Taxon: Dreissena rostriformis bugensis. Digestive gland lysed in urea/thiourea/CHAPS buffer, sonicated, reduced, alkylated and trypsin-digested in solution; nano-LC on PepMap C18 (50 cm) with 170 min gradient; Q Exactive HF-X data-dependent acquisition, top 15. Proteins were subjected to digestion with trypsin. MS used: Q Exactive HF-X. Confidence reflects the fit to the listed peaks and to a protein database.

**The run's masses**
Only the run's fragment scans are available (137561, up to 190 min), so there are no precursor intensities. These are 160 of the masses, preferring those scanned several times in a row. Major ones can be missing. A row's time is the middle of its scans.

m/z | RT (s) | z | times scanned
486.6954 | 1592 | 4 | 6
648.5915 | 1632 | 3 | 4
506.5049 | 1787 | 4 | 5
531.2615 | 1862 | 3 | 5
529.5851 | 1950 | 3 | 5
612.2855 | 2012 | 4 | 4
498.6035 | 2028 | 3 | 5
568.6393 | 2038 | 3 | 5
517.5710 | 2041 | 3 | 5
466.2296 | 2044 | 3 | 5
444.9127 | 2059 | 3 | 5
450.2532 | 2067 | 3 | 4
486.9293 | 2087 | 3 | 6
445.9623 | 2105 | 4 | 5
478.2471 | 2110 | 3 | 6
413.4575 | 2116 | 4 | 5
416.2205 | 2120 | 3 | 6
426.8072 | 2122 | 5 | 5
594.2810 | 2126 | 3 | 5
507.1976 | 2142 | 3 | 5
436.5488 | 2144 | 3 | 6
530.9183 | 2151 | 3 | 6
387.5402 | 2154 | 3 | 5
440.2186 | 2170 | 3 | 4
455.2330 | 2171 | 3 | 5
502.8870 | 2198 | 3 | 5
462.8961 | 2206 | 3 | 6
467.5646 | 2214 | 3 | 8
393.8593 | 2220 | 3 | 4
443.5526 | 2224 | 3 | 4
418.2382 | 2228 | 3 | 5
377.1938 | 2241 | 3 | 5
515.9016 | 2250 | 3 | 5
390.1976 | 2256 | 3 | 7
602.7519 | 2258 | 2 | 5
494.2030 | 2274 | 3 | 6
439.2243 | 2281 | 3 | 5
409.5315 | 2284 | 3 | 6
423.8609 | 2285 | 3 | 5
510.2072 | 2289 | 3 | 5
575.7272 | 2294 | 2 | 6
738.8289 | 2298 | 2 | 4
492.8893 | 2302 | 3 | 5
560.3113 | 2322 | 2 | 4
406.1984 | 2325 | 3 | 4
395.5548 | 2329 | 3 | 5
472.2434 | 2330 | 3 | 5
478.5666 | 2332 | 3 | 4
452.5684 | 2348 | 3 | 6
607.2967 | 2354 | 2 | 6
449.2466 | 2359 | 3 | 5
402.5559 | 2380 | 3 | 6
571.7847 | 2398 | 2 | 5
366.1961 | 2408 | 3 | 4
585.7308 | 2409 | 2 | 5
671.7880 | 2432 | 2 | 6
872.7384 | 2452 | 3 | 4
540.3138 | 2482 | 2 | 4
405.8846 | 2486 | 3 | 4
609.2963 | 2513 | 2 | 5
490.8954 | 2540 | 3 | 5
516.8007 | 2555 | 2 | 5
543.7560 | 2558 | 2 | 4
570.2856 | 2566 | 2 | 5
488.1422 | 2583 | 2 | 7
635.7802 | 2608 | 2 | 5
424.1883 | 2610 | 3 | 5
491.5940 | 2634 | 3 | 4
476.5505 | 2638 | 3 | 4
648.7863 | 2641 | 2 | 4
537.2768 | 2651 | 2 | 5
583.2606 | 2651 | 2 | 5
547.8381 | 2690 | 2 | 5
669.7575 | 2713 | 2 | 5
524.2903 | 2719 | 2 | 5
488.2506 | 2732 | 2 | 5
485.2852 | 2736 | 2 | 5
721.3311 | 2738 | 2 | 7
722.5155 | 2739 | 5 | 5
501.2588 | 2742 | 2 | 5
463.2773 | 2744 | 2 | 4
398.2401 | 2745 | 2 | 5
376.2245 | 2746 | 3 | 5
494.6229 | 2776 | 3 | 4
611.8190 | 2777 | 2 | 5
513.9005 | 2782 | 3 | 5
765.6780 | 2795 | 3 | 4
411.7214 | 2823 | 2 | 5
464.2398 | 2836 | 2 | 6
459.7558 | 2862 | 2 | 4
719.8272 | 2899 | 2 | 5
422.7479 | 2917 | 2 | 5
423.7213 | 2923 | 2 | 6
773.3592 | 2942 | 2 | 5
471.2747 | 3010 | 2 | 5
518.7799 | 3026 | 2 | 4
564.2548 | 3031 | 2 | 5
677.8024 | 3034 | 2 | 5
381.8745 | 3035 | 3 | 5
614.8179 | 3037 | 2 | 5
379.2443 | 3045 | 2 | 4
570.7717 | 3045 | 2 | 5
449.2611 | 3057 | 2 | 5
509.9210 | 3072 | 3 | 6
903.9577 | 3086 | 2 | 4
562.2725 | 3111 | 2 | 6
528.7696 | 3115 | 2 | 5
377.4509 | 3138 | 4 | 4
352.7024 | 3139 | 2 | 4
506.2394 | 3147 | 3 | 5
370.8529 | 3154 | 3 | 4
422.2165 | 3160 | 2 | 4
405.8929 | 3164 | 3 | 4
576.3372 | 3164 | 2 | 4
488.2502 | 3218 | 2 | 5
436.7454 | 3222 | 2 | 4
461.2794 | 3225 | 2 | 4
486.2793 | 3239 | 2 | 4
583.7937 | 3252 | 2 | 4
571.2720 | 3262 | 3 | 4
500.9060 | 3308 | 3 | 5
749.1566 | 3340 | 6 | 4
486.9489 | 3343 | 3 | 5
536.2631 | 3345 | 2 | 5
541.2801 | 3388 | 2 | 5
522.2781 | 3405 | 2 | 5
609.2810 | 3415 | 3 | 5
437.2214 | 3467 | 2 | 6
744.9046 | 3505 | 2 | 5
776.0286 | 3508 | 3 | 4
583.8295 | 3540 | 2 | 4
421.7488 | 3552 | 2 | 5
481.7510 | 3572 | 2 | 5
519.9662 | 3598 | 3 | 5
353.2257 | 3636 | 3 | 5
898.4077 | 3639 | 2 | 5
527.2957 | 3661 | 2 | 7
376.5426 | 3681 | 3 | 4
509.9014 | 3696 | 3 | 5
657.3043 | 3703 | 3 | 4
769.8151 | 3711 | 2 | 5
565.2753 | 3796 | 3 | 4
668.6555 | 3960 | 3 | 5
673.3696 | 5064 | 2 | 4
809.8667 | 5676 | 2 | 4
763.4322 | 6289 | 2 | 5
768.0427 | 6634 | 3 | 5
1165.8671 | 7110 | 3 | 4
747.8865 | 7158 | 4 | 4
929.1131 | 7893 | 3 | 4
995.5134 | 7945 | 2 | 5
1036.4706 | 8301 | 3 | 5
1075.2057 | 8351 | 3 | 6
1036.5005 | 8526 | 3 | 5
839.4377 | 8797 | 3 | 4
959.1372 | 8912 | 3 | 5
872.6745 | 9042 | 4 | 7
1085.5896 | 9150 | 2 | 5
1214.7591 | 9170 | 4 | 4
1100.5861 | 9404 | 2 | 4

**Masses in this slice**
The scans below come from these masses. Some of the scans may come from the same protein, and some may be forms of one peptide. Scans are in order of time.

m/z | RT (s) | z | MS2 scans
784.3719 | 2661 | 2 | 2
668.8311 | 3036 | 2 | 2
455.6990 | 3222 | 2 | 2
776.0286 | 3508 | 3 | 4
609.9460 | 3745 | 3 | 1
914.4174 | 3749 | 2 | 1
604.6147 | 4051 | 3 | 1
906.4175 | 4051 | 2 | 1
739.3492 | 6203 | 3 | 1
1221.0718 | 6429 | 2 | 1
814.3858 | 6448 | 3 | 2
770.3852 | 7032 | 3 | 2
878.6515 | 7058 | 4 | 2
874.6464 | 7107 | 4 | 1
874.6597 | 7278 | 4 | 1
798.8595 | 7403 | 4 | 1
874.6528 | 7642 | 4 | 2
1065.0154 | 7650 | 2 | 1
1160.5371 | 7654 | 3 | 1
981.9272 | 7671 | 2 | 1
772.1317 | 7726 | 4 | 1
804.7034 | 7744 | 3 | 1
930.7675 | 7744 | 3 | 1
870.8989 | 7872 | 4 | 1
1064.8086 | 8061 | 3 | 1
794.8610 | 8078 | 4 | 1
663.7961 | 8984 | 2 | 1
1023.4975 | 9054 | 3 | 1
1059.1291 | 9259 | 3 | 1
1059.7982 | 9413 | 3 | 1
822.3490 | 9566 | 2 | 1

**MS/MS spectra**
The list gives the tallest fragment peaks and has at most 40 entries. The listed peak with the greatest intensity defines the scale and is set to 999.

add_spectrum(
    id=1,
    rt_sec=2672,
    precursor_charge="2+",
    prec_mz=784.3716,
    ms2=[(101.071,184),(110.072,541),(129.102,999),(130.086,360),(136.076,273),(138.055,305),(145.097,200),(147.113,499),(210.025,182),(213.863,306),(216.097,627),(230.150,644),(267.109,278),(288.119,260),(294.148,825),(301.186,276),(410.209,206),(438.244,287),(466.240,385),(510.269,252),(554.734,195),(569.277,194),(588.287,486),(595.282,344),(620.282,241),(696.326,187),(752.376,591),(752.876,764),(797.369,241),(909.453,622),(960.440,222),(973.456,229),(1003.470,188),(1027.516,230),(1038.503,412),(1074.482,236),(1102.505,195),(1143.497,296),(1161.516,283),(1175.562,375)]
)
Candidate peptides:
  SAGIHETTYNSIM[+15.9949]K	99%
From: Uncharacterized protein (DPMN_090898, A0A9D4L125, Dreissena polymorpha)
Identified fragments:
ion	m/z
y1	147.113
y2	294.148
y8	973.456
y9	1102.505
y10^2+	620.282
b3	216.097
b5	466.240
b6	595.282
b7	696.326
b8	797.369
b9	960.440
b10	1074.482
b11	1161.516
y1-H2O	129.102
y1-NH3	130.086
y2-CH4SO	230.150
y9-CH4SO	1038.503
y10-CH4SO	1175.562
y10-CH4SO^2+	588.287
b11-H2O	1143.497
a5	438.244
p-CH4SO^2+	752.376
internal HE	267.109
imm. H	110.072
imm. Y	136.076
p-CH4SO^2+ isotope	752.876

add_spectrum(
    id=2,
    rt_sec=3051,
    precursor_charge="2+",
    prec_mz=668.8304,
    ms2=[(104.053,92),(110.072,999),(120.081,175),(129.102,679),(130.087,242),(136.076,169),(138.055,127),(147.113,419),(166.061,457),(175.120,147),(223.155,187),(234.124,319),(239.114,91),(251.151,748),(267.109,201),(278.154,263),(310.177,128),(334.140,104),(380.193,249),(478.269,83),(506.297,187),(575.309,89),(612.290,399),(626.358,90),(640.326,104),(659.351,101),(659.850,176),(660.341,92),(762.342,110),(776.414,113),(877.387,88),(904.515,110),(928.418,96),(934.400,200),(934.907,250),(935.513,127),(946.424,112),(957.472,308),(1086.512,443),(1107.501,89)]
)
Candidate peptides:
  IHETTYNSIMK	99%
From: Uncharacterized protein (DPMN_090898, A0A9D4L125, Dreissena polymorpha)
Identified fragments:
ion	m/z
y1	147.113
y2	278.154
y4	478.269
y8	957.472
y9	1086.512
y10^2+	612.290
b2	251.151
b3	380.193
b8	946.424
y1-H2O	129.102
y1-NH3	130.087
b8-H2O	928.418
a2	223.155
internal HE-CO	239.114
internal HE	267.109
imm. M	104.053
imm. H	110.072
imm. Y	136.076

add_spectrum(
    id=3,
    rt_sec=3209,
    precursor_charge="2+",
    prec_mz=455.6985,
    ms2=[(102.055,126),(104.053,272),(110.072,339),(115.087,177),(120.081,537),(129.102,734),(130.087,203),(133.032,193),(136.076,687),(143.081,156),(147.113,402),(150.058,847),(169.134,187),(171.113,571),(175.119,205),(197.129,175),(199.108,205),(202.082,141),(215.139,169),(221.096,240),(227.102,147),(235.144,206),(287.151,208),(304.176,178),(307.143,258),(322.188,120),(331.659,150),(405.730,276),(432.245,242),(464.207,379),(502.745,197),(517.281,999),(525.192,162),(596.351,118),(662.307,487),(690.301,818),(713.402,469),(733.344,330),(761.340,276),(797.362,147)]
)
Candidate peptides:
  FRC[+57.0215]PEAM	90%
From: Uncharacterized protein (DPMN_090898, A0A9D4L125, Dreissena polymorpha)
Identified fragments:
ion	m/z
y1	150.058
y2	221.096
b2	304.176
b3	464.207
b5	690.301
b6	761.340
b2-NH3	287.151
a5	662.307
a6	733.344
imm. E	102.055
imm. M	104.053
imm. F	120.081

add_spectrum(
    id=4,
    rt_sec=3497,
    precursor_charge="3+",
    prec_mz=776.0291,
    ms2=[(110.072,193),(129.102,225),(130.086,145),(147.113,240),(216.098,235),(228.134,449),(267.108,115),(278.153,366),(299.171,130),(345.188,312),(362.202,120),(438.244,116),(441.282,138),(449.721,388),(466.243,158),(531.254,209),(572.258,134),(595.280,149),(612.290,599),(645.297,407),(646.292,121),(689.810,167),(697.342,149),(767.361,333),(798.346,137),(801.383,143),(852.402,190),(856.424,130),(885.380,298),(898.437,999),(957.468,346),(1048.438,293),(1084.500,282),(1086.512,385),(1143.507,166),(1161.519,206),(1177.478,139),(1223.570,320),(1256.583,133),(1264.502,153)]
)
Against scan 1, the neutral mass is about 758.34 Da heavier. The peaks in common include that scan's b3, b5, b6 and b11.
Candidate peptides:
  SAGIHETTYNSIM[+15.9949]KC[+57.0215]DVDIR	70%
  something else	30%
From: Uncharacterized protein (DPMN_090898, A0A9D4L125, Dreissena polymorpha), if the peptide is right
Identified fragments:
ion	m/z
y18^2+	1084.500
b3	216.098
b5	466.243
b6	595.280
b11	1161.519
b11-H2O	1143.507
b11-H2O^2+	572.258
b12-H2O	1256.583
a5	438.244
imm. H	110.072

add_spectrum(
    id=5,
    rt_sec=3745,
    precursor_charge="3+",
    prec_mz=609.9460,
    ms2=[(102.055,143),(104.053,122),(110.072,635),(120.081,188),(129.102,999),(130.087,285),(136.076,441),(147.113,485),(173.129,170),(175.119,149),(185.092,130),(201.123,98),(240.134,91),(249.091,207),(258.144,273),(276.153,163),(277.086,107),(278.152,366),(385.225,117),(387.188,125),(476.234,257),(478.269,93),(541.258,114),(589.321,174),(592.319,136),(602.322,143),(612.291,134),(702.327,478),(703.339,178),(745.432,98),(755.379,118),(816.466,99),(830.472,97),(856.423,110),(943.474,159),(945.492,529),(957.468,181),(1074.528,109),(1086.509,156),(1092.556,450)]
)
Compared with scan 2, this peptide measures about 491.17 Da heavier. The peaks in common include scan 2's y1, y2, y4, y8, y9 and y10^2+.
Candidate peptides:
  M[+15.9949]ESAGIHETTYNSIMK	99%
From: Uncharacterized protein (DPMN_090898, A0A9D4L125, Dreissena polymorpha)
Identified fragments:
ion	m/z
y1	147.113
y2	278.152
y4	478.269
y5	592.319
y6	755.379
y7	856.423
y8	957.468
y9	1086.509
y10^2+	612.291
b2	277.086
y1-H2O	129.102
y1-NH3	130.087
b6-CH4SO	541.258
a2	249.091
imm. E	102.055
imm. M	104.053
imm. H	110.072
imm. Y	136.076

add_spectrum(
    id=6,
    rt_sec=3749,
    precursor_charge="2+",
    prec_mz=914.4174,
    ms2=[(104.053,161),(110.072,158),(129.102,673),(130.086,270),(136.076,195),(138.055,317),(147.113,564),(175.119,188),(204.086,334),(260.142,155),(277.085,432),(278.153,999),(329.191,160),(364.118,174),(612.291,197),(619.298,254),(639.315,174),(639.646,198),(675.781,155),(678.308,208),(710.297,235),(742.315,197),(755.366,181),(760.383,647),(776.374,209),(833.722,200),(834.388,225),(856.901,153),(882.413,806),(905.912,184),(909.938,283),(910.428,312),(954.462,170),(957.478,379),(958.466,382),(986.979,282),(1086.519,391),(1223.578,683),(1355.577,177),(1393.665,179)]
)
Same neutral mass as scan 5, in a different charge state and at about the same time. Shared peaks include that scan's b2, y1, y2, y6, y8, y9 and y10^2+.
Candidate peptides:
  M[+15.9949]ESAGIHETTYNSIMK	99%
From: Uncharacterized protein (DPMN_090898, A0A9D4L125, Dreissena polymorpha)
Identified fragments:
ion	m/z
y1	147.113
y2	278.153
y6	755.366
y8	957.478
y9	1086.519
y10	1223.578
y10^2+	612.291
y12	1393.665
y14^2+	776.374
b2	277.085
b3	364.118
b7	742.315
b12^2+	675.781
y1-H2O	129.102
y1-NH3	130.086
y2-H2O	260.142
b13-H2O^2+	710.297
p-CH4SO^2+	882.413
p-NH3^2+	905.912
imm. M	104.053
imm. H	110.072
imm. Y	136.076

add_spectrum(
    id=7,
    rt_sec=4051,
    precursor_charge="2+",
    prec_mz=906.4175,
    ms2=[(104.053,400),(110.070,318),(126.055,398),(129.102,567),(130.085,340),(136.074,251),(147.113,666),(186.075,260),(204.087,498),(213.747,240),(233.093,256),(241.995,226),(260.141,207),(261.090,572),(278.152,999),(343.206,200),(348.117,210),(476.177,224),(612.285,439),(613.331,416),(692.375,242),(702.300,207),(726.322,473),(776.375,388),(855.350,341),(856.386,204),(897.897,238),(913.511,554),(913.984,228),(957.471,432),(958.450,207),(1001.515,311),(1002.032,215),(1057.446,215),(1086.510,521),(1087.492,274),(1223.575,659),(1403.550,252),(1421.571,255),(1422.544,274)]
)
Against scan 5, this peptide measures about 16.00 Da lighter. Recurring here: that scan's y1, y2, y8, y9 and y10^2+. Moved by the same mass: scan 5's b2 to 261.090.
Candidate peptides:
  MESAGIHETTYNSIMK	99%
From: Uncharacterized protein (DPMN_090898, A0A9D4L125, Dreissena polymorpha)
Identified fragments:
ion	m/z
y1	147.113
y2	278.152
y8	957.471
y9	1086.510
y10	1223.575
y10^2+	612.285
y14^2+	776.375
b2	261.090
b3	348.117
b5	476.177
b7	726.322
b8	855.350
b10	1057.446
y1-H2O	129.102
y1-NH3	130.085
y2-H2O	260.141
b13-H2O^2+	702.300
a2	233.093
p-NH3^2+	897.897
imm. M	104.053
imm. H	110.070
imm. Y	136.074

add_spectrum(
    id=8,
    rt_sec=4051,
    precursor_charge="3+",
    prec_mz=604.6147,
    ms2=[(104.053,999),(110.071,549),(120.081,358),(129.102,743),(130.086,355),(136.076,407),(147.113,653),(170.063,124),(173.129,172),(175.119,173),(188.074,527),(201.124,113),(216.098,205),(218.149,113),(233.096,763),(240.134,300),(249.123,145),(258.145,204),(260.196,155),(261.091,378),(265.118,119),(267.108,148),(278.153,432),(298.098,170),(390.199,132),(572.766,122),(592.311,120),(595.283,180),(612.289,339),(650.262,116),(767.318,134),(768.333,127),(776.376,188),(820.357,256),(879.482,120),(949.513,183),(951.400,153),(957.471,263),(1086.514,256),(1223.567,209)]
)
The same neutral mass as scan 7, at another charge and at about the same time. The peaks in common include scan 7's b2, y1, y2, y8, y9, y10, y10^2+ and y14^2+.
Candidate peptides:
  MESAGIHETTYNSIMK	90%
From: Uncharacterized protein (DPMN_090898, A0A9D4L125, Dreissena polymorpha)
Identified fragments:
ion	m/z
y1	147.113
y2	278.153
y5	592.311
y8	957.471
y9	1086.514
y10	1223.567
y10^2+	612.289
y14^2+	776.376
b2	261.091
y1-H2O	129.102
y1-NH3	130.086
a2	233.096
internal SI-CO	173.129
internal SI	201.124
internal SAG	216.098
internal TY	265.118
internal HE	267.108
imm. M	104.053
imm. H	110.071
imm. Y	136.076

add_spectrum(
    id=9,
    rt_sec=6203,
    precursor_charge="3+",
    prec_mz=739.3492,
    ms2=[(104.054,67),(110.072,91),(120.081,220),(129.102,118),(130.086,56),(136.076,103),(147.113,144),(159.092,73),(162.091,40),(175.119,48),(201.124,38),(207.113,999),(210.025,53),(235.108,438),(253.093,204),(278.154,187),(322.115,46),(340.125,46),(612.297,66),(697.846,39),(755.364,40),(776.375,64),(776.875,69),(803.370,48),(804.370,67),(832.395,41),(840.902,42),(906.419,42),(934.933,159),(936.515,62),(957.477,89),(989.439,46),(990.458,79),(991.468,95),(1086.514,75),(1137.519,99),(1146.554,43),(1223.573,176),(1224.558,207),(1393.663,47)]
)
Relative to scan 8, the neutral mass is about 404.20 Da heavier. Shared peaks include that scan's y1, y2, y8, y9, y10, y10^2+ and y14^2+.
Candidate peptides:
  SFLGMESAGIHETTYNSIMK	99%
From: Uncharacterized protein (DPMN_090898, A0A9D4L125, Dreissena polymorpha)
Identified fragments:
ion	m/z
y1	147.113
y2	278.154
y6	755.364
y8	957.477
y9	1086.514
y10	1223.573
y10^2+	612.297
y12	1393.663
y14^2+	776.375
y15^2+	840.902
y16^2+	906.419
y17^2+	934.933
y18^2+	991.468
b2	235.108
y1-H2O	129.102
y1-NH3	130.086
y15-NH3^2+	832.395
a2	207.113
internal SI	201.124
imm. M	104.054
imm. H	110.072
imm. F	120.081
imm. Y	136.076
y14^2+ isotope	776.875

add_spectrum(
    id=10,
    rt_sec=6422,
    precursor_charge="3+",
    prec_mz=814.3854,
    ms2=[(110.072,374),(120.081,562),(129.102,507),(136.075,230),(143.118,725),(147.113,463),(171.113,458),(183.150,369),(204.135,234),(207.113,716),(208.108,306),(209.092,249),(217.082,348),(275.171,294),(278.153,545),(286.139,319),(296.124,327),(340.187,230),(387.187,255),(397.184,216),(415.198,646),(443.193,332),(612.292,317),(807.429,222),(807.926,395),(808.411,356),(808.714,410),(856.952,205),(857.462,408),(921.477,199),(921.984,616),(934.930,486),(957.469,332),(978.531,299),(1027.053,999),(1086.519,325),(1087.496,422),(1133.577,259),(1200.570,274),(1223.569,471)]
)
Against scan 9, the neutral mass is about 225.11 Da heavier. Shared peaks include scan 9's y1, y2, y8, y9, y10, y10^2+ and y17^2+.
Candidate peptides:
  QPSFLGMESAGIHETTYNSIMK	90%
From: Uncharacterized protein (DPMN_090898, A0A9D4L125, Dreissena polymorpha)
Identified fragments:
ion	m/z
y1	147.113
y2	278.153
y8	957.469
y9	1086.519
y10	1223.569
y10^2+	612.292
y17^2+	934.930
y1-H2O	129.102
b2-H2O	208.108
b2-NH3	209.092
b3-NH3	296.124
b4-NH3	443.193
b11-H2O	1087.496
b12-H2O	1200.570
p-NH3^3+	808.714
internal LG-CO	143.118
internal LG	171.113
internal ES	217.082
imm. H	110.072
imm. F	120.081
imm. Y	136.075

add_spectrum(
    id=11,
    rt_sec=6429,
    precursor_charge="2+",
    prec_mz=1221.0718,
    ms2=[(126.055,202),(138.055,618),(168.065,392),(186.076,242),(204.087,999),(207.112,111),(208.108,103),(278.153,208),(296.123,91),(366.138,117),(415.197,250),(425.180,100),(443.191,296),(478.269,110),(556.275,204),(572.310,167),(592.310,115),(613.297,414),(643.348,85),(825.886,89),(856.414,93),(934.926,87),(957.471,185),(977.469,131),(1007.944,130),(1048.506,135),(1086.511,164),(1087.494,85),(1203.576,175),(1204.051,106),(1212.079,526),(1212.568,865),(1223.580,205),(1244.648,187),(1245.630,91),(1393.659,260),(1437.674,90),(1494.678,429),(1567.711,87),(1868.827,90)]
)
The same neutral mass as scan 10, in a different charge state and at about the same time. Recurring here: scan 10's y2, y8, y9, y10 and y17^2+.
Candidate peptides:
  QPSFLGMESAGIHETTYNSIMK	90%
From: Uncharacterized protein (DPMN_090898, A0A9D4L125, Dreissena polymorpha)
Identified fragments:
ion	m/z
y2	278.153
y4	478.269
y5	592.310
y7	856.414
y8	957.471
y9	1086.511
y10	1223.580
y12	1393.659
y17	1868.827
y17^2+	934.926
b2-H2O	208.108
b3-NH3	296.123
b4-NH3	443.191
b5-NH3	556.275
b6-NH3	613.297
b11-H2O	1087.494
b15-H2O	1567.711
p-H2O^2+	1212.079
p-NH3^2+	1212.568

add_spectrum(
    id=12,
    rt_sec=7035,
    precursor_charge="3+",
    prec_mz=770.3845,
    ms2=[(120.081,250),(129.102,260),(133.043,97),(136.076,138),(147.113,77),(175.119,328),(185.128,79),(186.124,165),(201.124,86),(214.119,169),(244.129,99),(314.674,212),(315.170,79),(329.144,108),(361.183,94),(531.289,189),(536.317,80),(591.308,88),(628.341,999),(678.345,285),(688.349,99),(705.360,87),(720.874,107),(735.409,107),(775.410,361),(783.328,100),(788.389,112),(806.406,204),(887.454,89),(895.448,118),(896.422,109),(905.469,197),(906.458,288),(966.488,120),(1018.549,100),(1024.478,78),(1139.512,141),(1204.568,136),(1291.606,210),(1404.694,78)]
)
Candidate peptides:
  KDLYANTVLSGGT[-18.0106]TMFPGIADR	45%
  KDLYANTVLSGGTT[-18.0106]MFPGIADR	45%
  something else	10%
From: Uncharacterized protein (DPMN_090898, A0A9D4L125, Dreissena polymorpha)
Identified fragments, taking the likeliest candidate:
ion	m/z
y1	175.119
y3	361.183
y5	531.289
y6	628.341
y6^2+	314.674
y7	775.410
y8	906.458
y12	1204.568
y13	1291.606
y14	1404.694
y18^2+	895.448
b2	244.129
b5	591.308
b6	705.360
b7	806.406
b8	905.469
b9	1018.549
b7-H2O	788.389
b8-H2O	887.454
b19-NH3^2+	966.488
internal IA	185.128
internal TV	201.124
imm. F	120.081
imm. Y	136.076

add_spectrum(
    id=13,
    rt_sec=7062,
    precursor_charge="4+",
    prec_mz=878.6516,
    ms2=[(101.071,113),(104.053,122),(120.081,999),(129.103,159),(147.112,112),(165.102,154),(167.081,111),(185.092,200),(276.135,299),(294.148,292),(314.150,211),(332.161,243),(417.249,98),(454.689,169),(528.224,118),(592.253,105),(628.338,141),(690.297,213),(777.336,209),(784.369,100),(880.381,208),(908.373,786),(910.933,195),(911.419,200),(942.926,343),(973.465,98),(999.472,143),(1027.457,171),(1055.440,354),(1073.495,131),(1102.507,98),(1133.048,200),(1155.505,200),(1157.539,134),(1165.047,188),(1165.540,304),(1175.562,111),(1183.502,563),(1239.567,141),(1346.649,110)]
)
Relative to scan 1, the neutral mass is about 1943.85 Da heavier. Shared peaks include scan 1's y1, y2, y8 and y9.
Candidate peptides:
  FRC[+57.0215]PESMFQPSFLGMESAGIHETTYNSIM[+15.9949]K	80%
  something else	20%
From: a variant or close relative of Uncharacterized protein (DPMN_090898, A0A9D4L125, Dreissena polymorpha), if the peptide is right
Identified fragments:
ion	m/z
y1	147.112
y2	294.148
y8	973.465
y9	1102.507
y10	1239.567
y14^2+	784.369
y17^2+	942.926
y18^2+	999.472
y21^2+	1165.047
b5	690.297
b6	777.336
b7	908.373
b7^2+	454.689
b8	1055.440
b8^2+	528.224
b9	1183.502
b9^2+	592.253
y1-H2O	129.103
y2-H2O	276.135
y10-CH4SO	1175.562
y17-CH4SO^2+	910.933
y21-CH4SO^2+	1133.048
a7	880.381
a9	1155.505
internal PS-H2O	167.081
internal PS	185.092
internal PSF-H2O	314.150
internal PSF	332.161
imm. Q	101.071
imm. M	104.053
imm. F	120.081
y21^2+ isotope	1165.540

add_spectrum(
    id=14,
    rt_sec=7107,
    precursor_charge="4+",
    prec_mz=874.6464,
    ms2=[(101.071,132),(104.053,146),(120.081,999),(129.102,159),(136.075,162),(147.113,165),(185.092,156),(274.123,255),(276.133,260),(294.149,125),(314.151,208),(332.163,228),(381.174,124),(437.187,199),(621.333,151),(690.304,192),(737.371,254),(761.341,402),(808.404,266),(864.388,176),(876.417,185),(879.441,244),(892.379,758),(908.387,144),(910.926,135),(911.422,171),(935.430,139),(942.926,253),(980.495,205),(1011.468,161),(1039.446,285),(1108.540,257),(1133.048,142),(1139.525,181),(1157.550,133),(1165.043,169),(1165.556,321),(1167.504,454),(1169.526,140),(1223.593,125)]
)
Candidate peptides: unknown

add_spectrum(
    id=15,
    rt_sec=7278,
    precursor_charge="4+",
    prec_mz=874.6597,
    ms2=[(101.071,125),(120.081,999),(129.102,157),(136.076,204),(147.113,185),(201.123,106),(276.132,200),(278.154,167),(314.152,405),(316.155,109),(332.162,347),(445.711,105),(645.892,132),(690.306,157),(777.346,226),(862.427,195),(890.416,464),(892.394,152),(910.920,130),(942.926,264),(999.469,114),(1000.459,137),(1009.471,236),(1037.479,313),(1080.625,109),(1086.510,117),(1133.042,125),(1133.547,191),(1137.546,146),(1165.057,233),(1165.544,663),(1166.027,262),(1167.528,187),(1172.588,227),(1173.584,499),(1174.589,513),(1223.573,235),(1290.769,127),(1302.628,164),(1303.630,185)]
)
Relative to scan 6, this peptide measures about 1667.79 Da heavier. Shared peaks include that scan's y1, y2, y9 and y10.
Candidate peptides:
  FRC[+57.0215]PEAMFQPSFLGM[+15.9949]ESAGIHETTYNSIMK	90%
From: Uncharacterized protein (DPMN_090898, A0A9D4L125, Dreissena polymorpha)
Identified fragments:
ion	m/z
y1	147.113
y2	278.154
y9	1086.510
y10	1223.573
y17^2+	942.926
y18^2+	999.469
y21^2+	1165.057
y23^2+	1302.628
b5	690.306
b7	892.394
b9	1167.528
y1-H2O	129.102
y21-CH4SO^2+	1133.042
internal PSF-H2O	314.152
internal PSF	332.162
imm. Q	101.071
imm. F	120.081
imm. Y	136.076
y21-CH4SO^2+ isotope	1133.547

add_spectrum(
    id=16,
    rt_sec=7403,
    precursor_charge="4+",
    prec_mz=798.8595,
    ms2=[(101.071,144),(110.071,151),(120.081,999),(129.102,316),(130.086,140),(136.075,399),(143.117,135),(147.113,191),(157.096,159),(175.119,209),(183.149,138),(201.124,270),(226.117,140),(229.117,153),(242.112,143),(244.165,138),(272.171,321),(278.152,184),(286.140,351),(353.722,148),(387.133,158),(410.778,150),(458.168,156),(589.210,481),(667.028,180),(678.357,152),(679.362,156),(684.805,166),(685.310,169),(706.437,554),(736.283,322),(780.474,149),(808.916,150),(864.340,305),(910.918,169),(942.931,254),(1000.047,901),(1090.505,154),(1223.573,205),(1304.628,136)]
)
Compared with scan 15, the neutral mass is about 303.20 Da lighter. Shared peaks include that scan's y1, y2, y10 and y17^2+. Moved by the same mass: scan 15's b9 to 864.340 (b7 here).
Candidate peptides:
  C[+57.0215]PEAMFQPSFLGM[+15.9949]ESAGIHETTYNSIMK	90%
From: Uncharacterized protein (DPMN_090898, A0A9D4L125, Dreissena polymorpha)
Identified fragments:
ion	m/z
y1	147.113
y2	278.152
y10	1223.573
y17^2+	942.931
b3	387.133
b4	458.168
b5	589.210
b6	736.283
b7	864.340
y1-H2O	129.102
y1-NH3	130.086
imm. Q	101.071
imm. H	110.071
imm. F	120.081
imm. Y	136.075

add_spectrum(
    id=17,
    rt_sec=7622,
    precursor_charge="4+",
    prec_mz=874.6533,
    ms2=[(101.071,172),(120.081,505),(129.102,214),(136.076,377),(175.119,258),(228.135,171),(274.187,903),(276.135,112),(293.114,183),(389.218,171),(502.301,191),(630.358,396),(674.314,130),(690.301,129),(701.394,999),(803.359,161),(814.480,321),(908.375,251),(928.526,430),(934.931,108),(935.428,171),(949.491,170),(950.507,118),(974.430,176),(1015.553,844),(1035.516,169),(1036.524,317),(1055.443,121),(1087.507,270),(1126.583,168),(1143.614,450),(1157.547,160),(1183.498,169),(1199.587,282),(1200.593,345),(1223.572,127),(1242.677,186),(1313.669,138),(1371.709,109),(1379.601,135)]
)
Candidate peptides:
  FRC[+57.0215]PESMFQPSFLGMESAGIHETTYNSIMK	50%
  FRC[+57.0215]PEAM[+15.9949]FQPSFLGMESAGIHETTYNSIMK	10%
  something else	40%
From: a variant or close relative of Uncharacterized protein (DPMN_090898, A0A9D4L125, Dreissena polymorpha), if the peptide is right
Identified fragments, taking the likeliest candidate:
ion	m/z
y10	1223.572
y17^2+	934.931
b5	690.301
b7	908.375
b8	1055.443
b9	1183.498
y1-H2O	129.102
imm. Q	101.071
imm. F	120.081
imm. Y	136.076
y17^2+ isotope	935.428

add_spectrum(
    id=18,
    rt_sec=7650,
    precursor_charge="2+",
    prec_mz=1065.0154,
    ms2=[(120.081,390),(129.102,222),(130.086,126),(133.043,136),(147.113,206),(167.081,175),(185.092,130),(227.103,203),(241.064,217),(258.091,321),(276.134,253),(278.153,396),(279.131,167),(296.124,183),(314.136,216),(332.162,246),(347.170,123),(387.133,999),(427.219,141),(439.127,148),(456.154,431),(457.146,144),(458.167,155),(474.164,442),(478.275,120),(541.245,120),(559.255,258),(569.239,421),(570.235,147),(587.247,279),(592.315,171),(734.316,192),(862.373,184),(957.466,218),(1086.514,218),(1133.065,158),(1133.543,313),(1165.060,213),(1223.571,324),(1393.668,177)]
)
Compared with scan 9, the neutral mass is about 87.01 Da lighter. Recurring here: that scan's y1, y2, y8, y9, y10 and y12.
Candidate peptides:
  FLGMESAGIHETTYNSIMK	90%
From: Uncharacterized protein (DPMN_090898, A0A9D4L125, Dreissena polymorpha)
Identified fragments:
ion	m/z
y1	147.113
y2	278.153
y4	478.275
y5	592.315
y8	957.466
y9	1086.514
y10	1223.571
y12	1393.668
y1-H2O	129.102
y1-NH3	130.086
internal SIM	332.162
imm. F	120.081

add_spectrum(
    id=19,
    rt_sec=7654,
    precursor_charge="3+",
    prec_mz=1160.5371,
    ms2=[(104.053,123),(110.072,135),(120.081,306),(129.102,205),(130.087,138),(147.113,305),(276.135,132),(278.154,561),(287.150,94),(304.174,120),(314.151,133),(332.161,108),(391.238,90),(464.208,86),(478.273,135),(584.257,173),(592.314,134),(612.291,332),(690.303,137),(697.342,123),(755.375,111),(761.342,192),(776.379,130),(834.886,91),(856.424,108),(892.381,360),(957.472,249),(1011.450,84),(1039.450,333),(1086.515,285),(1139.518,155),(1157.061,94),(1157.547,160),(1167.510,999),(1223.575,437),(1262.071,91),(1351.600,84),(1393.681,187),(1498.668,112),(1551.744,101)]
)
Compared with scan 15, this peptide measures about 16.02 Da lighter. Recurring here: scan 15's b5, b7, b9, y1, y2, y9 and y10.
Candidate peptides:
  FRC[+57.0215]PEAMFQPSFLGMESAGIHETTYNSIMK	99%
From: Uncharacterized protein (DPMN_090898, A0A9D4L125, Dreissena polymorpha)
Identified fragments:
ion	m/z
y1	147.113
y2	278.154
y3	391.238
y4	478.273
y5	592.314
y6	755.375
y7	856.424
y8	957.472
y9	1086.515
y10	1223.575
y10^2+	612.291
y12	1393.681
y12^2+	697.342
y14	1551.744
y14^2+	776.379
b2	304.174
b3	464.208
b5	690.303
b6	761.342
b7	892.381
b8	1039.450
b9	1167.510
b9^2+	584.257
b11	1351.600
b12	1498.668
b14^2+	834.886
b22^2+	1262.071
y1-H2O	129.102
y1-NH3	130.087
b2-NH3	287.150
a8	1011.450
a9	1139.518
internal FQ	276.135
internal PSF-H2O	314.151
internal PSF	332.161
imm. M	104.053
imm. H	110.072
imm. F	120.081

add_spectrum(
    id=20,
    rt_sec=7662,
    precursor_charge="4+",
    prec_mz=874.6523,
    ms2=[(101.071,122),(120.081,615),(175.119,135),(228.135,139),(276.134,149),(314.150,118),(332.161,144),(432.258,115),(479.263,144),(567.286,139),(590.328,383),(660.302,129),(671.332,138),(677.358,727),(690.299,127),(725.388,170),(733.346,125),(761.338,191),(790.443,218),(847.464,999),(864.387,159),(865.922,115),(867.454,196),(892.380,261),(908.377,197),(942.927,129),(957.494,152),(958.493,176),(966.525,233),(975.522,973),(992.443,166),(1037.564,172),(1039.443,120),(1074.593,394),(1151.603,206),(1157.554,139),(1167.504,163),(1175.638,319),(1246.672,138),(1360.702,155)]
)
Candidate peptides:
  FRC[+57.0215]PEAMFQPSFLGMESAGIHETTYNSIM[+15.9949]K	25%
  FRC[+57.0215]PEAMFQPSFLGM[+15.9949]ESAGIHETTYNSIMK	10%
  something else	65%
From: Uncharacterized protein (DPMN_090898, A0A9D4L125, Dreissena polymorpha), if the peptide is right
Identified fragments, taking the likeliest candidate:
ion	m/z
y17^2+	942.927
b5	690.299
b6	761.338
b7	892.380
b8	1039.443
b9	1167.504
a6	733.346
a7	864.387
imm. Q	101.071
imm. F	120.081

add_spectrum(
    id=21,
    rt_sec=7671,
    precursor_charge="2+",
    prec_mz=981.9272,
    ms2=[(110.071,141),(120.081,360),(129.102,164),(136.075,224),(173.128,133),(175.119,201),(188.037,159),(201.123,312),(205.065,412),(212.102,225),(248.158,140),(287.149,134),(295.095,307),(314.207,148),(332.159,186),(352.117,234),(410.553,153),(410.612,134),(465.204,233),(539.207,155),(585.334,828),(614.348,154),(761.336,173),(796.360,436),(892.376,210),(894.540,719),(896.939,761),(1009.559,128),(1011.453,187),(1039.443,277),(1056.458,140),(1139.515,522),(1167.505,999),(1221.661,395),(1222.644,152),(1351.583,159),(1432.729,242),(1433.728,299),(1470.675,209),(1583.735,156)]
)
Compared with scan 19, this peptide measures about 1516.75 Da lighter. Recurring here: scan 19's b6, b7, b8, b9 and b11.
Candidate peptides:
  FRC[+57.0215]PEAMFQPSFLGM[+15.9949]E	99%
From: Uncharacterized protein (DPMN_090898, A0A9D4L125, Dreissena polymorpha)
Identified fragments:
ion	m/z
y2	295.095
y3	352.117
y4	465.204
y7	796.360
b6	761.336
b7	892.376
b8	1039.443
b9	1167.505
b11	1351.583
b2-NH3	287.149
a8	1011.453
a9	1139.515
internal PSF	332.159
imm. F	120.081

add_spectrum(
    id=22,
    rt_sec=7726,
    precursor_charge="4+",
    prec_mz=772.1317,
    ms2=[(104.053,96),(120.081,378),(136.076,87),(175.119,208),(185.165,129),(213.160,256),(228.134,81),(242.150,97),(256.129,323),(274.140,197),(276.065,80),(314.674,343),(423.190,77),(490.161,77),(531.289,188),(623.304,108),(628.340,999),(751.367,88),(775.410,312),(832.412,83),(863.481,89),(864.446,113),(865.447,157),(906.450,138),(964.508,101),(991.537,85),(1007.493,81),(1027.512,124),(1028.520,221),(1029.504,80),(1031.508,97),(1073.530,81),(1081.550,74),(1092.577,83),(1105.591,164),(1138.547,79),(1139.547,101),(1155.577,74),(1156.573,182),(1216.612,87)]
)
Candidate peptides:
  C[+57.0215]DVDIRKDLYANTVLSGGTTMFPGIADR	90%
From: Uncharacterized protein (DPMN_090898, A0A9D4L125, Dreissena polymorpha)
Identified fragments:
ion	m/z
y1	175.119
y5	531.289
y6	628.340
y6^2+	314.674
y7	775.410
y8	906.450
y9	1007.493
b2	276.065
b4	490.161
b14^2+	832.412
y22-NH3^2+	1155.577
b19-NH3^2+	1031.508
internal VL-CO	185.165
internal VL	213.160
internal GIA	242.150
imm. M	104.053
imm. F	120.081
imm. Y	136.076

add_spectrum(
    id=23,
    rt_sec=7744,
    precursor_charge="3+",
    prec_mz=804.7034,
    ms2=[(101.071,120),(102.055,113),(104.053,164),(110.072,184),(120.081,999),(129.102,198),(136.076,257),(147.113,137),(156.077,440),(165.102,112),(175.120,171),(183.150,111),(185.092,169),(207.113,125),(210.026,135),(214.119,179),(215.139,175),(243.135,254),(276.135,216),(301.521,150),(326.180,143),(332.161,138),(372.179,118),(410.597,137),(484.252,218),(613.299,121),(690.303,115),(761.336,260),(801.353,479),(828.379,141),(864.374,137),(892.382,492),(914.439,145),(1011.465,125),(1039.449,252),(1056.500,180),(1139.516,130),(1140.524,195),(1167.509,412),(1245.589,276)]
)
Against scan 19, the neutral mass is about 1067.50 Da lighter. Shared peaks include scan 19's b5, b6, b7, b8 and b9. Moved by the same mass: scan 19's y10 to 156.077 (y1 here), y12 to 326.180 (y3 here), y14 to 484.252 (y5 here).
Candidate peptides:
  FRC[+57.0215]PEAMFQPSFLGMESAGIH	99%
From: Uncharacterized protein (DPMN_090898, A0A9D4L125, Dreissena polymorpha)
Identified fragments:
ion	m/z
y1	156.077
y3	326.180
y5	484.252
y6	613.299
y8	801.353
y9	914.439
y12	1245.589
b5	690.303
b6	761.336
b7	892.382
b8	1039.449
b9	1167.509
a9	1139.516
internal PS	185.092
internal FQ	276.135
internal PSF	332.161
imm. Q	101.071
imm. E	102.055
imm. M	104.053
imm. H	110.072
imm. F	120.081

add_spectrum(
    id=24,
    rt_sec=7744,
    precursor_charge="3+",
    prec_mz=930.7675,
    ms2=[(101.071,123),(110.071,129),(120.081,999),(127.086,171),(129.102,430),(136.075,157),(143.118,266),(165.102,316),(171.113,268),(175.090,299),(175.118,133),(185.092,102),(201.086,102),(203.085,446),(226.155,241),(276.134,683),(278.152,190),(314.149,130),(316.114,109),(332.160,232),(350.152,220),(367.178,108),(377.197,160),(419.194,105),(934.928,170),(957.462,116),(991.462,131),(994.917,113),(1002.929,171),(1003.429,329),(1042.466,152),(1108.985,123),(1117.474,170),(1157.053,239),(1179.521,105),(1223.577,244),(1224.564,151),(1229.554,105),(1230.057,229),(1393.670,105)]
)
Relative to scan 10, the neutral mass is about 349.15 Da heavier. The peaks in common include scan 10's y2, y8, y10 and y17^2+.
Candidate peptides:
  AMFQPSFLGMESAGIHETTYNSIMK	90%
From: Uncharacterized protein (DPMN_090898, A0A9D4L125, Dreissena polymorpha)
Identified fragments:
ion	m/z
y2	278.152
y8	957.462
y10	1223.577
y12	1393.670
y17^2+	934.928
y18^2+	991.462
y21^2+	1157.053
b2	203.085
b3	350.152
y1-H2O	129.102
a2	175.090
internal PSF-H2O	314.149
internal PSF	332.160
imm. Q	101.071
imm. H	110.071
imm. F	120.081
imm. Y	136.075

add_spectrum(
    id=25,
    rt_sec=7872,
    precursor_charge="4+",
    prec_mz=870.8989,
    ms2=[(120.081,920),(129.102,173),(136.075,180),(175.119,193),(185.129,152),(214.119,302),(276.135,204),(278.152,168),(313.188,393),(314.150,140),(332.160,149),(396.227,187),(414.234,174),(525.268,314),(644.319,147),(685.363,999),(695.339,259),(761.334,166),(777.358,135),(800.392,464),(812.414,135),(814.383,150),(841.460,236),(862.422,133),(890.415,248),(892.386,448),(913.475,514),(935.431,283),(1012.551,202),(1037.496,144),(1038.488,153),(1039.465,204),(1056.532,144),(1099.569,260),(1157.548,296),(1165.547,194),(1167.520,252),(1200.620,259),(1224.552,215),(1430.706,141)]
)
Candidate peptides:
  FRC[+57.0215]PEAMFQPSFLGMESAGIHETTYN[+0.9840]SIMK	50%
  something else	50%
From: Uncharacterized protein (DPMN_090898, A0A9D4L125, Dreissena polymorpha), if the peptide is right
Identified fragments:
ion	m/z
y2	278.152
y10	1224.552
y17^2+	935.431
y21^2+	1157.548
b6	761.334
b7	892.386
b8	1039.465
b9	1167.520
y1-H2O	129.102
internal PSF-H2O	314.150
internal PSF	332.160
imm. F	120.081
imm. Y	136.075

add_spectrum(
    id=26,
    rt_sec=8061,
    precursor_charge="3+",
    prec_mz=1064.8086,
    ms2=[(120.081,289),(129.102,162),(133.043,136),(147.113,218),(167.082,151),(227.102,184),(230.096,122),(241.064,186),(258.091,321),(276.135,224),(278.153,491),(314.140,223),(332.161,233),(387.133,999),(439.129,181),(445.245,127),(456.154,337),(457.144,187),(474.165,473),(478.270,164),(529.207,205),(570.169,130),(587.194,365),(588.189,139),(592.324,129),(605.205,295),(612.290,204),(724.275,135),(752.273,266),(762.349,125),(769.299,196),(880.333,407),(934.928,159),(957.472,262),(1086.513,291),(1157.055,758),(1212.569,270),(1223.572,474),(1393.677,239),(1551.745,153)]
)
Candidate peptides: no peptide assigned

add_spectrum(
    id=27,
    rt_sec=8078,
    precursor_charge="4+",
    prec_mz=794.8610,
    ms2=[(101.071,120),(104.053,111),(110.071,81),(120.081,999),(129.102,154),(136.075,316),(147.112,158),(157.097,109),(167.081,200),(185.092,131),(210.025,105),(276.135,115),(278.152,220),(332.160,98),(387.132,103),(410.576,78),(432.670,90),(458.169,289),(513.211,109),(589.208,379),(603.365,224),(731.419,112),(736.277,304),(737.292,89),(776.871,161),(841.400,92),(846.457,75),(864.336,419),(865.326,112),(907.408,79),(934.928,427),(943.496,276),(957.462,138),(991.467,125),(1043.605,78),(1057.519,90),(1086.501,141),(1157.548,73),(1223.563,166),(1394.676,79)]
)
Relative to scan 16, this peptide measures about 15.99 Da lighter. Shared peaks include scan 16's b3, b4, b5, b6, b7, y1, y2 and y10. Shifted by that mass, divided by the ion's charge: that scan's y17^2+ to 934.928.
Candidate peptides:
  C[+57.0215]PEAMFQPSFLGMESAGIHETTYNSIMK	90%
From: Uncharacterized protein (DPMN_090898, A0A9D4L125, Dreissena polymorpha)
Identified fragments:
ion	m/z
y1	147.112
y2	278.152
y8	957.462
y9	1086.501
y10	1223.563
y17^2+	934.928
y18^2+	991.467
b3	387.132
b4	458.169
b5	589.208
b6	736.277
b7	864.336
y1-H2O	129.102
internal PS-CO	157.097
internal PS-H2O	167.081
internal PS	185.092
internal FQ	276.135
internal PSF	332.160
imm. Q	101.071
imm. M	104.053
imm. H	110.071
imm. F	120.081
imm. Y	136.075

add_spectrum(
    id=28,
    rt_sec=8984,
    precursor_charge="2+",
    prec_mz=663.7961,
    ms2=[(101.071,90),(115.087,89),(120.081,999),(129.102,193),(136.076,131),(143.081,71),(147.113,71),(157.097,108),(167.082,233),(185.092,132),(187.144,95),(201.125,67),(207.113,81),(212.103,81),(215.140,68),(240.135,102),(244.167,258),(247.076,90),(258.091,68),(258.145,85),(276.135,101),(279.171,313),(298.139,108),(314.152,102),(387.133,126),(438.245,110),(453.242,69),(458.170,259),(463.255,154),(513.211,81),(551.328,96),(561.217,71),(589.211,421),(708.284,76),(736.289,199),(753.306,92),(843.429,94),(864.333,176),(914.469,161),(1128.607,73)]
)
Compared with scan 27, this peptide measures about 1849.84 Da lighter. Recurring here: that scan's b3, b4, b5 and b7.
Candidate peptides:
  C[+57.0215]PEAMFQPSFL	99%
From: Uncharacterized protein (DPMN_090898, A0A9D4L125, Dreissena polymorpha)
Identified fragments:
ion	m/z
y2	279.171
y4	463.255
b2	258.091
b3	387.133
b4	458.170
b5	589.211
b7	864.333
a5	561.217
internal PS-CO	157.097
internal PS-H2O	167.082
internal PS	185.092
internal FQ	276.135
internal PEA	298.139
imm. Q	101.071
imm. F	120.081

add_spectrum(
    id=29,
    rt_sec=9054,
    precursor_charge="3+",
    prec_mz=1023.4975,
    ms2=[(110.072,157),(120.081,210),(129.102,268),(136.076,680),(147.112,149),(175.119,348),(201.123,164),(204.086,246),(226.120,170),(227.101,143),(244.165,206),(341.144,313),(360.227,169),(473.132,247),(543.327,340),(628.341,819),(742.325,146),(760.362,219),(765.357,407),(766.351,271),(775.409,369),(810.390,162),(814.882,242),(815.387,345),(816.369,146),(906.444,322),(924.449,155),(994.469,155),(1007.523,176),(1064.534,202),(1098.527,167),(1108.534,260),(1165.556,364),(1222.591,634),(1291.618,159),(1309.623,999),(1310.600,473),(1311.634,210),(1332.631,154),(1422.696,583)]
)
Candidate peptides:
  C[+39.9949]DVDIRKDLYANTVLSGGTTMFPGIADR	35%
  something else	65%
From: Uncharacterized protein (DPMN_090898, A0A9D4L125, Dreissena polymorpha), if the peptide is right
Identified fragments:
ion	m/z
y1	175.119
y6	628.341
y7	775.409
y8	906.444
y10	1108.534
y11	1165.556
y12	1222.591
y13	1309.623
y14	1422.696
b4	473.132
b6	742.325
b9	1098.527
b11	1332.631
y13-H2O	1291.618
b13-H2O^2+	765.357
b14-H2O^2+	814.882
b14-NH3^2+	815.387
internal TV	201.123
imm. F	120.081
imm. Y	136.076

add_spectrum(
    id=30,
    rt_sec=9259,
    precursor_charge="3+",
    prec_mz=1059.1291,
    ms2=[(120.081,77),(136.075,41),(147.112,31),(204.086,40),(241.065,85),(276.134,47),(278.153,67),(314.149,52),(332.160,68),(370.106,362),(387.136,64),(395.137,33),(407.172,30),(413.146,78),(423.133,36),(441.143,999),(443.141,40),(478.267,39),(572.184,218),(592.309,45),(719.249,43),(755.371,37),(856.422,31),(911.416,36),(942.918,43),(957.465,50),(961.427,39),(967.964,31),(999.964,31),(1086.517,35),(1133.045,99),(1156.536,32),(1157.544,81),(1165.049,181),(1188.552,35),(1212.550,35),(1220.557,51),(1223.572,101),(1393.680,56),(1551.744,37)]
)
Against scan 16, this peptide measures about 17.04 Da lighter. The peaks in common include that scan's y1, y2, y10 and y17^2+. Shifted by that mass: scan 16's b6 to 719.249.
Candidate peptides:
  C[+39.9949]PEAMFQPSFLGM[+15.9949]ESAGIHETTYNSIMK	70%
  something else	30%
From: Uncharacterized protein (DPMN_090898, A0A9D4L125, Dreissena polymorpha), if the peptide is right
Identified fragments:
ion	m/z
y1	147.112
y2	278.153
y4	478.267
y5	592.309
y6	755.371
y7	856.422
y8	957.465
y9	1086.517
y10	1223.572
y12	1393.680
y14	1551.744
y17^2+	942.918
y21^2+	1165.049
b2	241.065
b3	370.106
b4	441.143
b5	572.184
b6	719.249
y21-CH4SO^2+	1133.045
y21-NH3^2+	1156.536
y22-NH3^2+	1220.557
b4-H2O	423.133
a4	413.146
internal FQ	276.134
internal PSF-H2O	314.149
internal PSF	332.160
internal MFQ	407.172
imm. F	120.081
imm. Y	136.075

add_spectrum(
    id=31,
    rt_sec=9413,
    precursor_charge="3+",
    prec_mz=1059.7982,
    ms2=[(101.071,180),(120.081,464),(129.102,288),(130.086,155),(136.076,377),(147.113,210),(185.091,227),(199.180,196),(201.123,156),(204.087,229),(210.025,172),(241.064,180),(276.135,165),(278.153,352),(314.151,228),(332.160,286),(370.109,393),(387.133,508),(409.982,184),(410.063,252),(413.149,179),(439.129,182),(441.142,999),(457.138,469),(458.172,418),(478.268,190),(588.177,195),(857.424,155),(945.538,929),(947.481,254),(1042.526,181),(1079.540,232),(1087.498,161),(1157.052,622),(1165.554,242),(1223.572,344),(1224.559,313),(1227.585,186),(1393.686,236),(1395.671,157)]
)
Candidate peptides:
  C[+57.0215]PEAMFQPSFLGMESAGIHETTYNSIMK via the M+1 peak	40%
  C[+57.0215]PEAMFQ[+0.9840]PSFLGMESAGIHETTYNSIMK	40%
  C[+57.0215]PEAMFQPSFLGMESAGIHETTYN[+0.9840]SIMK	5%
  something else	15%
From: Uncharacterized protein (DPMN_090898, A0A9D4L125, Dreissena polymorpha)
Identified fragments, taking the likeliest candidate:
ion	m/z
y1	147.113
y2	278.153
y4	478.268
y10	1223.572
y12	1393.686
y21^2+	1157.052
b3	387.133
b4	458.172
y1-H2O	129.102
y1-NH3	130.086
internal PSF-H2O	314.151
internal PSF	332.160
imm. Q	101.071
imm. F	120.081
imm. Y	136.076

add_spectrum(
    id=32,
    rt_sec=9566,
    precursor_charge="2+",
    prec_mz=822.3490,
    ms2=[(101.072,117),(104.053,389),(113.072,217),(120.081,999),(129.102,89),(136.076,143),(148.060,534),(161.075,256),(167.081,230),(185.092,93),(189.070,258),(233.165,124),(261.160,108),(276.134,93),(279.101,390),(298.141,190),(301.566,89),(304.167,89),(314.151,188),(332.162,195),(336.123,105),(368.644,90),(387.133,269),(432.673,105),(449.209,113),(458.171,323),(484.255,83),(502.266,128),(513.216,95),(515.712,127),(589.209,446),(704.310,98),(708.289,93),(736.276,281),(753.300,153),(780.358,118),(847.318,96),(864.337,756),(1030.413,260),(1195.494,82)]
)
Compared with scan 28, this peptide measures about 317.11 Da heavier. The peaks in common include scan 28's b3, b4, b5 and b7. Shifted by that mass: scan 28's y4 to 780.358 (y7 here).
Candidate peptides:
  C[+57.0215]PEAMFQPSFLGME	99%
From: Uncharacterized protein (DPMN_090898, A0A9D4L125, Dreissena polymorpha)
Identified fragments:
ion	m/z
y1	148.060
y2	279.101
y3	336.123
y4	449.209
y7	780.358
b3	387.133
b4	458.171
b5	589.209
b6	736.276
b7	864.337
b10	1195.494
b7-NH3	847.318
b9-H2O	1030.413
internal GM-CO	161.075
internal PS-H2O	167.081
internal PS	185.092
internal GM	189.070
internal FL-CO	233.165
internal FL	261.160
internal FQ	276.134
internal PEA	298.141
internal PSF-H2O	314.151
internal PSF	332.162
internal PSFLG	502.266
internal PEAMFQ	704.310
imm. Q	101.072
imm. M	104.053
imm. F	120.081

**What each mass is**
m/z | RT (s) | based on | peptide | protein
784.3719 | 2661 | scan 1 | SAGIHETTYNSIM[+15.9949]K | Uncharacterized protein (A0A9D4L125)
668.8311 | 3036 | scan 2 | IHETTYNSIMK | Uncharacterized protein (A0A9D4L125)
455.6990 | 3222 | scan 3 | FRC[+57.0215]PEAM | Uncharacterized protein (A0A9D4L125)
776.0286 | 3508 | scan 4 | SAGIHETTYNSIM[+15.9949]KC[+57.0215]DVDIR (uncertain) | Uncharacterized protein (A0A9D4L125), if the peptide is right
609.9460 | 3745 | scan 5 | M[+15.9949]ESAGIHETTYNSIMK | Uncharacterized protein (A0A9D4L125)
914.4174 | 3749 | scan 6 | M[+15.9949]ESAGIHETTYNSIMK | Uncharacterized protein (A0A9D4L125)
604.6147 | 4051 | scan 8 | MESAGIHETTYNSIMK | Uncharacterized protein (A0A9D4L125)
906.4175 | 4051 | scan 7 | MESAGIHETTYNSIMK | Uncharacterized protein (A0A9D4L125)
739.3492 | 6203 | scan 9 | SFLGMESAGIHETTYNSIMK | Uncharacterized protein (A0A9D4L125)
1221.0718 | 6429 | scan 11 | QPSFLGMESAGIHETTYNSIMK | Uncharacterized protein (A0A9D4L125)
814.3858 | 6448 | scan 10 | QPSFLGMESAGIHETTYNSIMK | Uncharacterized protein (A0A9D4L125)
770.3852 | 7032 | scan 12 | KDLYANTVLSGGT[-18.0106]TMFPGIADR (site uncertain) | Uncharacterized protein (A0A9D4L125)
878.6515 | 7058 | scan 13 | FRC[+57.0215]PESMFQPSFLGMESAGIHETTYNSIM[+15.9949]K (uncertain) | a variant or close relative of Uncharacterized protein (A0A9D4L125), if the peptide is right
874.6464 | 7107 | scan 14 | unlabelled | -
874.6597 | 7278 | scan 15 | FRC[+57.0215]PEAMFQPSFLGM[+15.9949]ESAGIHETTYNSIMK | Uncharacterized protein (A0A9D4L125)
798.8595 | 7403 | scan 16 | C[+57.0215]PEAMFQPSFLGM[+15.9949]ESAGIHETTYNSIMK | Uncharacterized protein (A0A9D4L125)
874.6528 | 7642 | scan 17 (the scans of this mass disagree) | FRC[+57.0215]PESMFQPSFLGMESAGIHETTYNSIMK (uncertain) | a variant or close relative of Uncharacterized protein (A0A9D4L125), if the peptide is right
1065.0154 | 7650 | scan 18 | FLGMESAGIHETTYNSIMK | Uncharacterized protein (A0A9D4L125)
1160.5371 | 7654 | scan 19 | FRC[+57.0215]PEAMFQPSFLGMESAGIHETTYNSIMK | Uncharacterized protein (A0A9D4L125)
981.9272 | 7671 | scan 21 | FRC[+57.0215]PEAMFQPSFLGM[+15.9949]E | Uncharacterized protein (A0A9D4L125)
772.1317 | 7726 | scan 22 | C[+57.0215]DVDIRKDLYANTVLSGGTTMFPGIADR | Uncharacterized protein (A0A9D4L125)
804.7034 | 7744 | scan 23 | FRC[+57.0215]PEAMFQPSFLGMESAGIH | Uncharacterized protein (A0A9D4L125)
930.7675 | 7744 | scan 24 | AMFQPSFLGMESAGIHETTYNSIMK | Uncharacterized protein (A0A9D4L125)
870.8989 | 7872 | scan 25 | FRC[+57.0215]PEAMFQPSFLGMESAGIHETTYN[+0.9840]SIMK (only a guess) | Uncharacterized protein (A0A9D4L125), if the peptide is right
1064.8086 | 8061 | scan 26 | unlabelled | -
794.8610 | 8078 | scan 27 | C[+57.0215]PEAMFQPSFLGMESAGIHETTYNSIMK | Uncharacterized protein (A0A9D4L125)
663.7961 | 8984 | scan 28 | C[+57.0215]PEAMFQPSFL | Uncharacterized protein (A0A9D4L125)
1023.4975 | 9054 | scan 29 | C[+39.9949]DVDIRKDLYANTVLSGGTTMFPGIADR (only a guess) | Uncharacterized protein (A0A9D4L125), if the peptide is right
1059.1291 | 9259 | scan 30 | C[+39.9949]PEAMFQPSFLGM[+15.9949]ESAGIHETTYNSIMK (uncertain) | Uncharacterized protein (A0A9D4L125), if the peptide is right
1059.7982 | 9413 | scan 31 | C[+57.0215]PEAMFQPSFLGMESAGIHETTYNSIMK via the M+1 peak (modification uncertain) | Uncharacterized protein (A0A9D4L125)
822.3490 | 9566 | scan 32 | C[+57.0215]PEAMFQPSFLGME | Uncharacterized protein (A0A9D4L125)

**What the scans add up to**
- Scans 1, 2, 3, 5, 6, 7, 8, 9, 10, 11, 12, 15, 16, 18, 19, 21, 22, 23, 24, 27, 28, 31 and 32: 16 peptides of Uncharacterized protein (DPMN_090898, A0A9D4L125, Dreissena polymorpha). These scans cover residues 268-325 of its 388 residues. Scans 4, 13, 17, 20, 25, 29 and 30 may belong here too.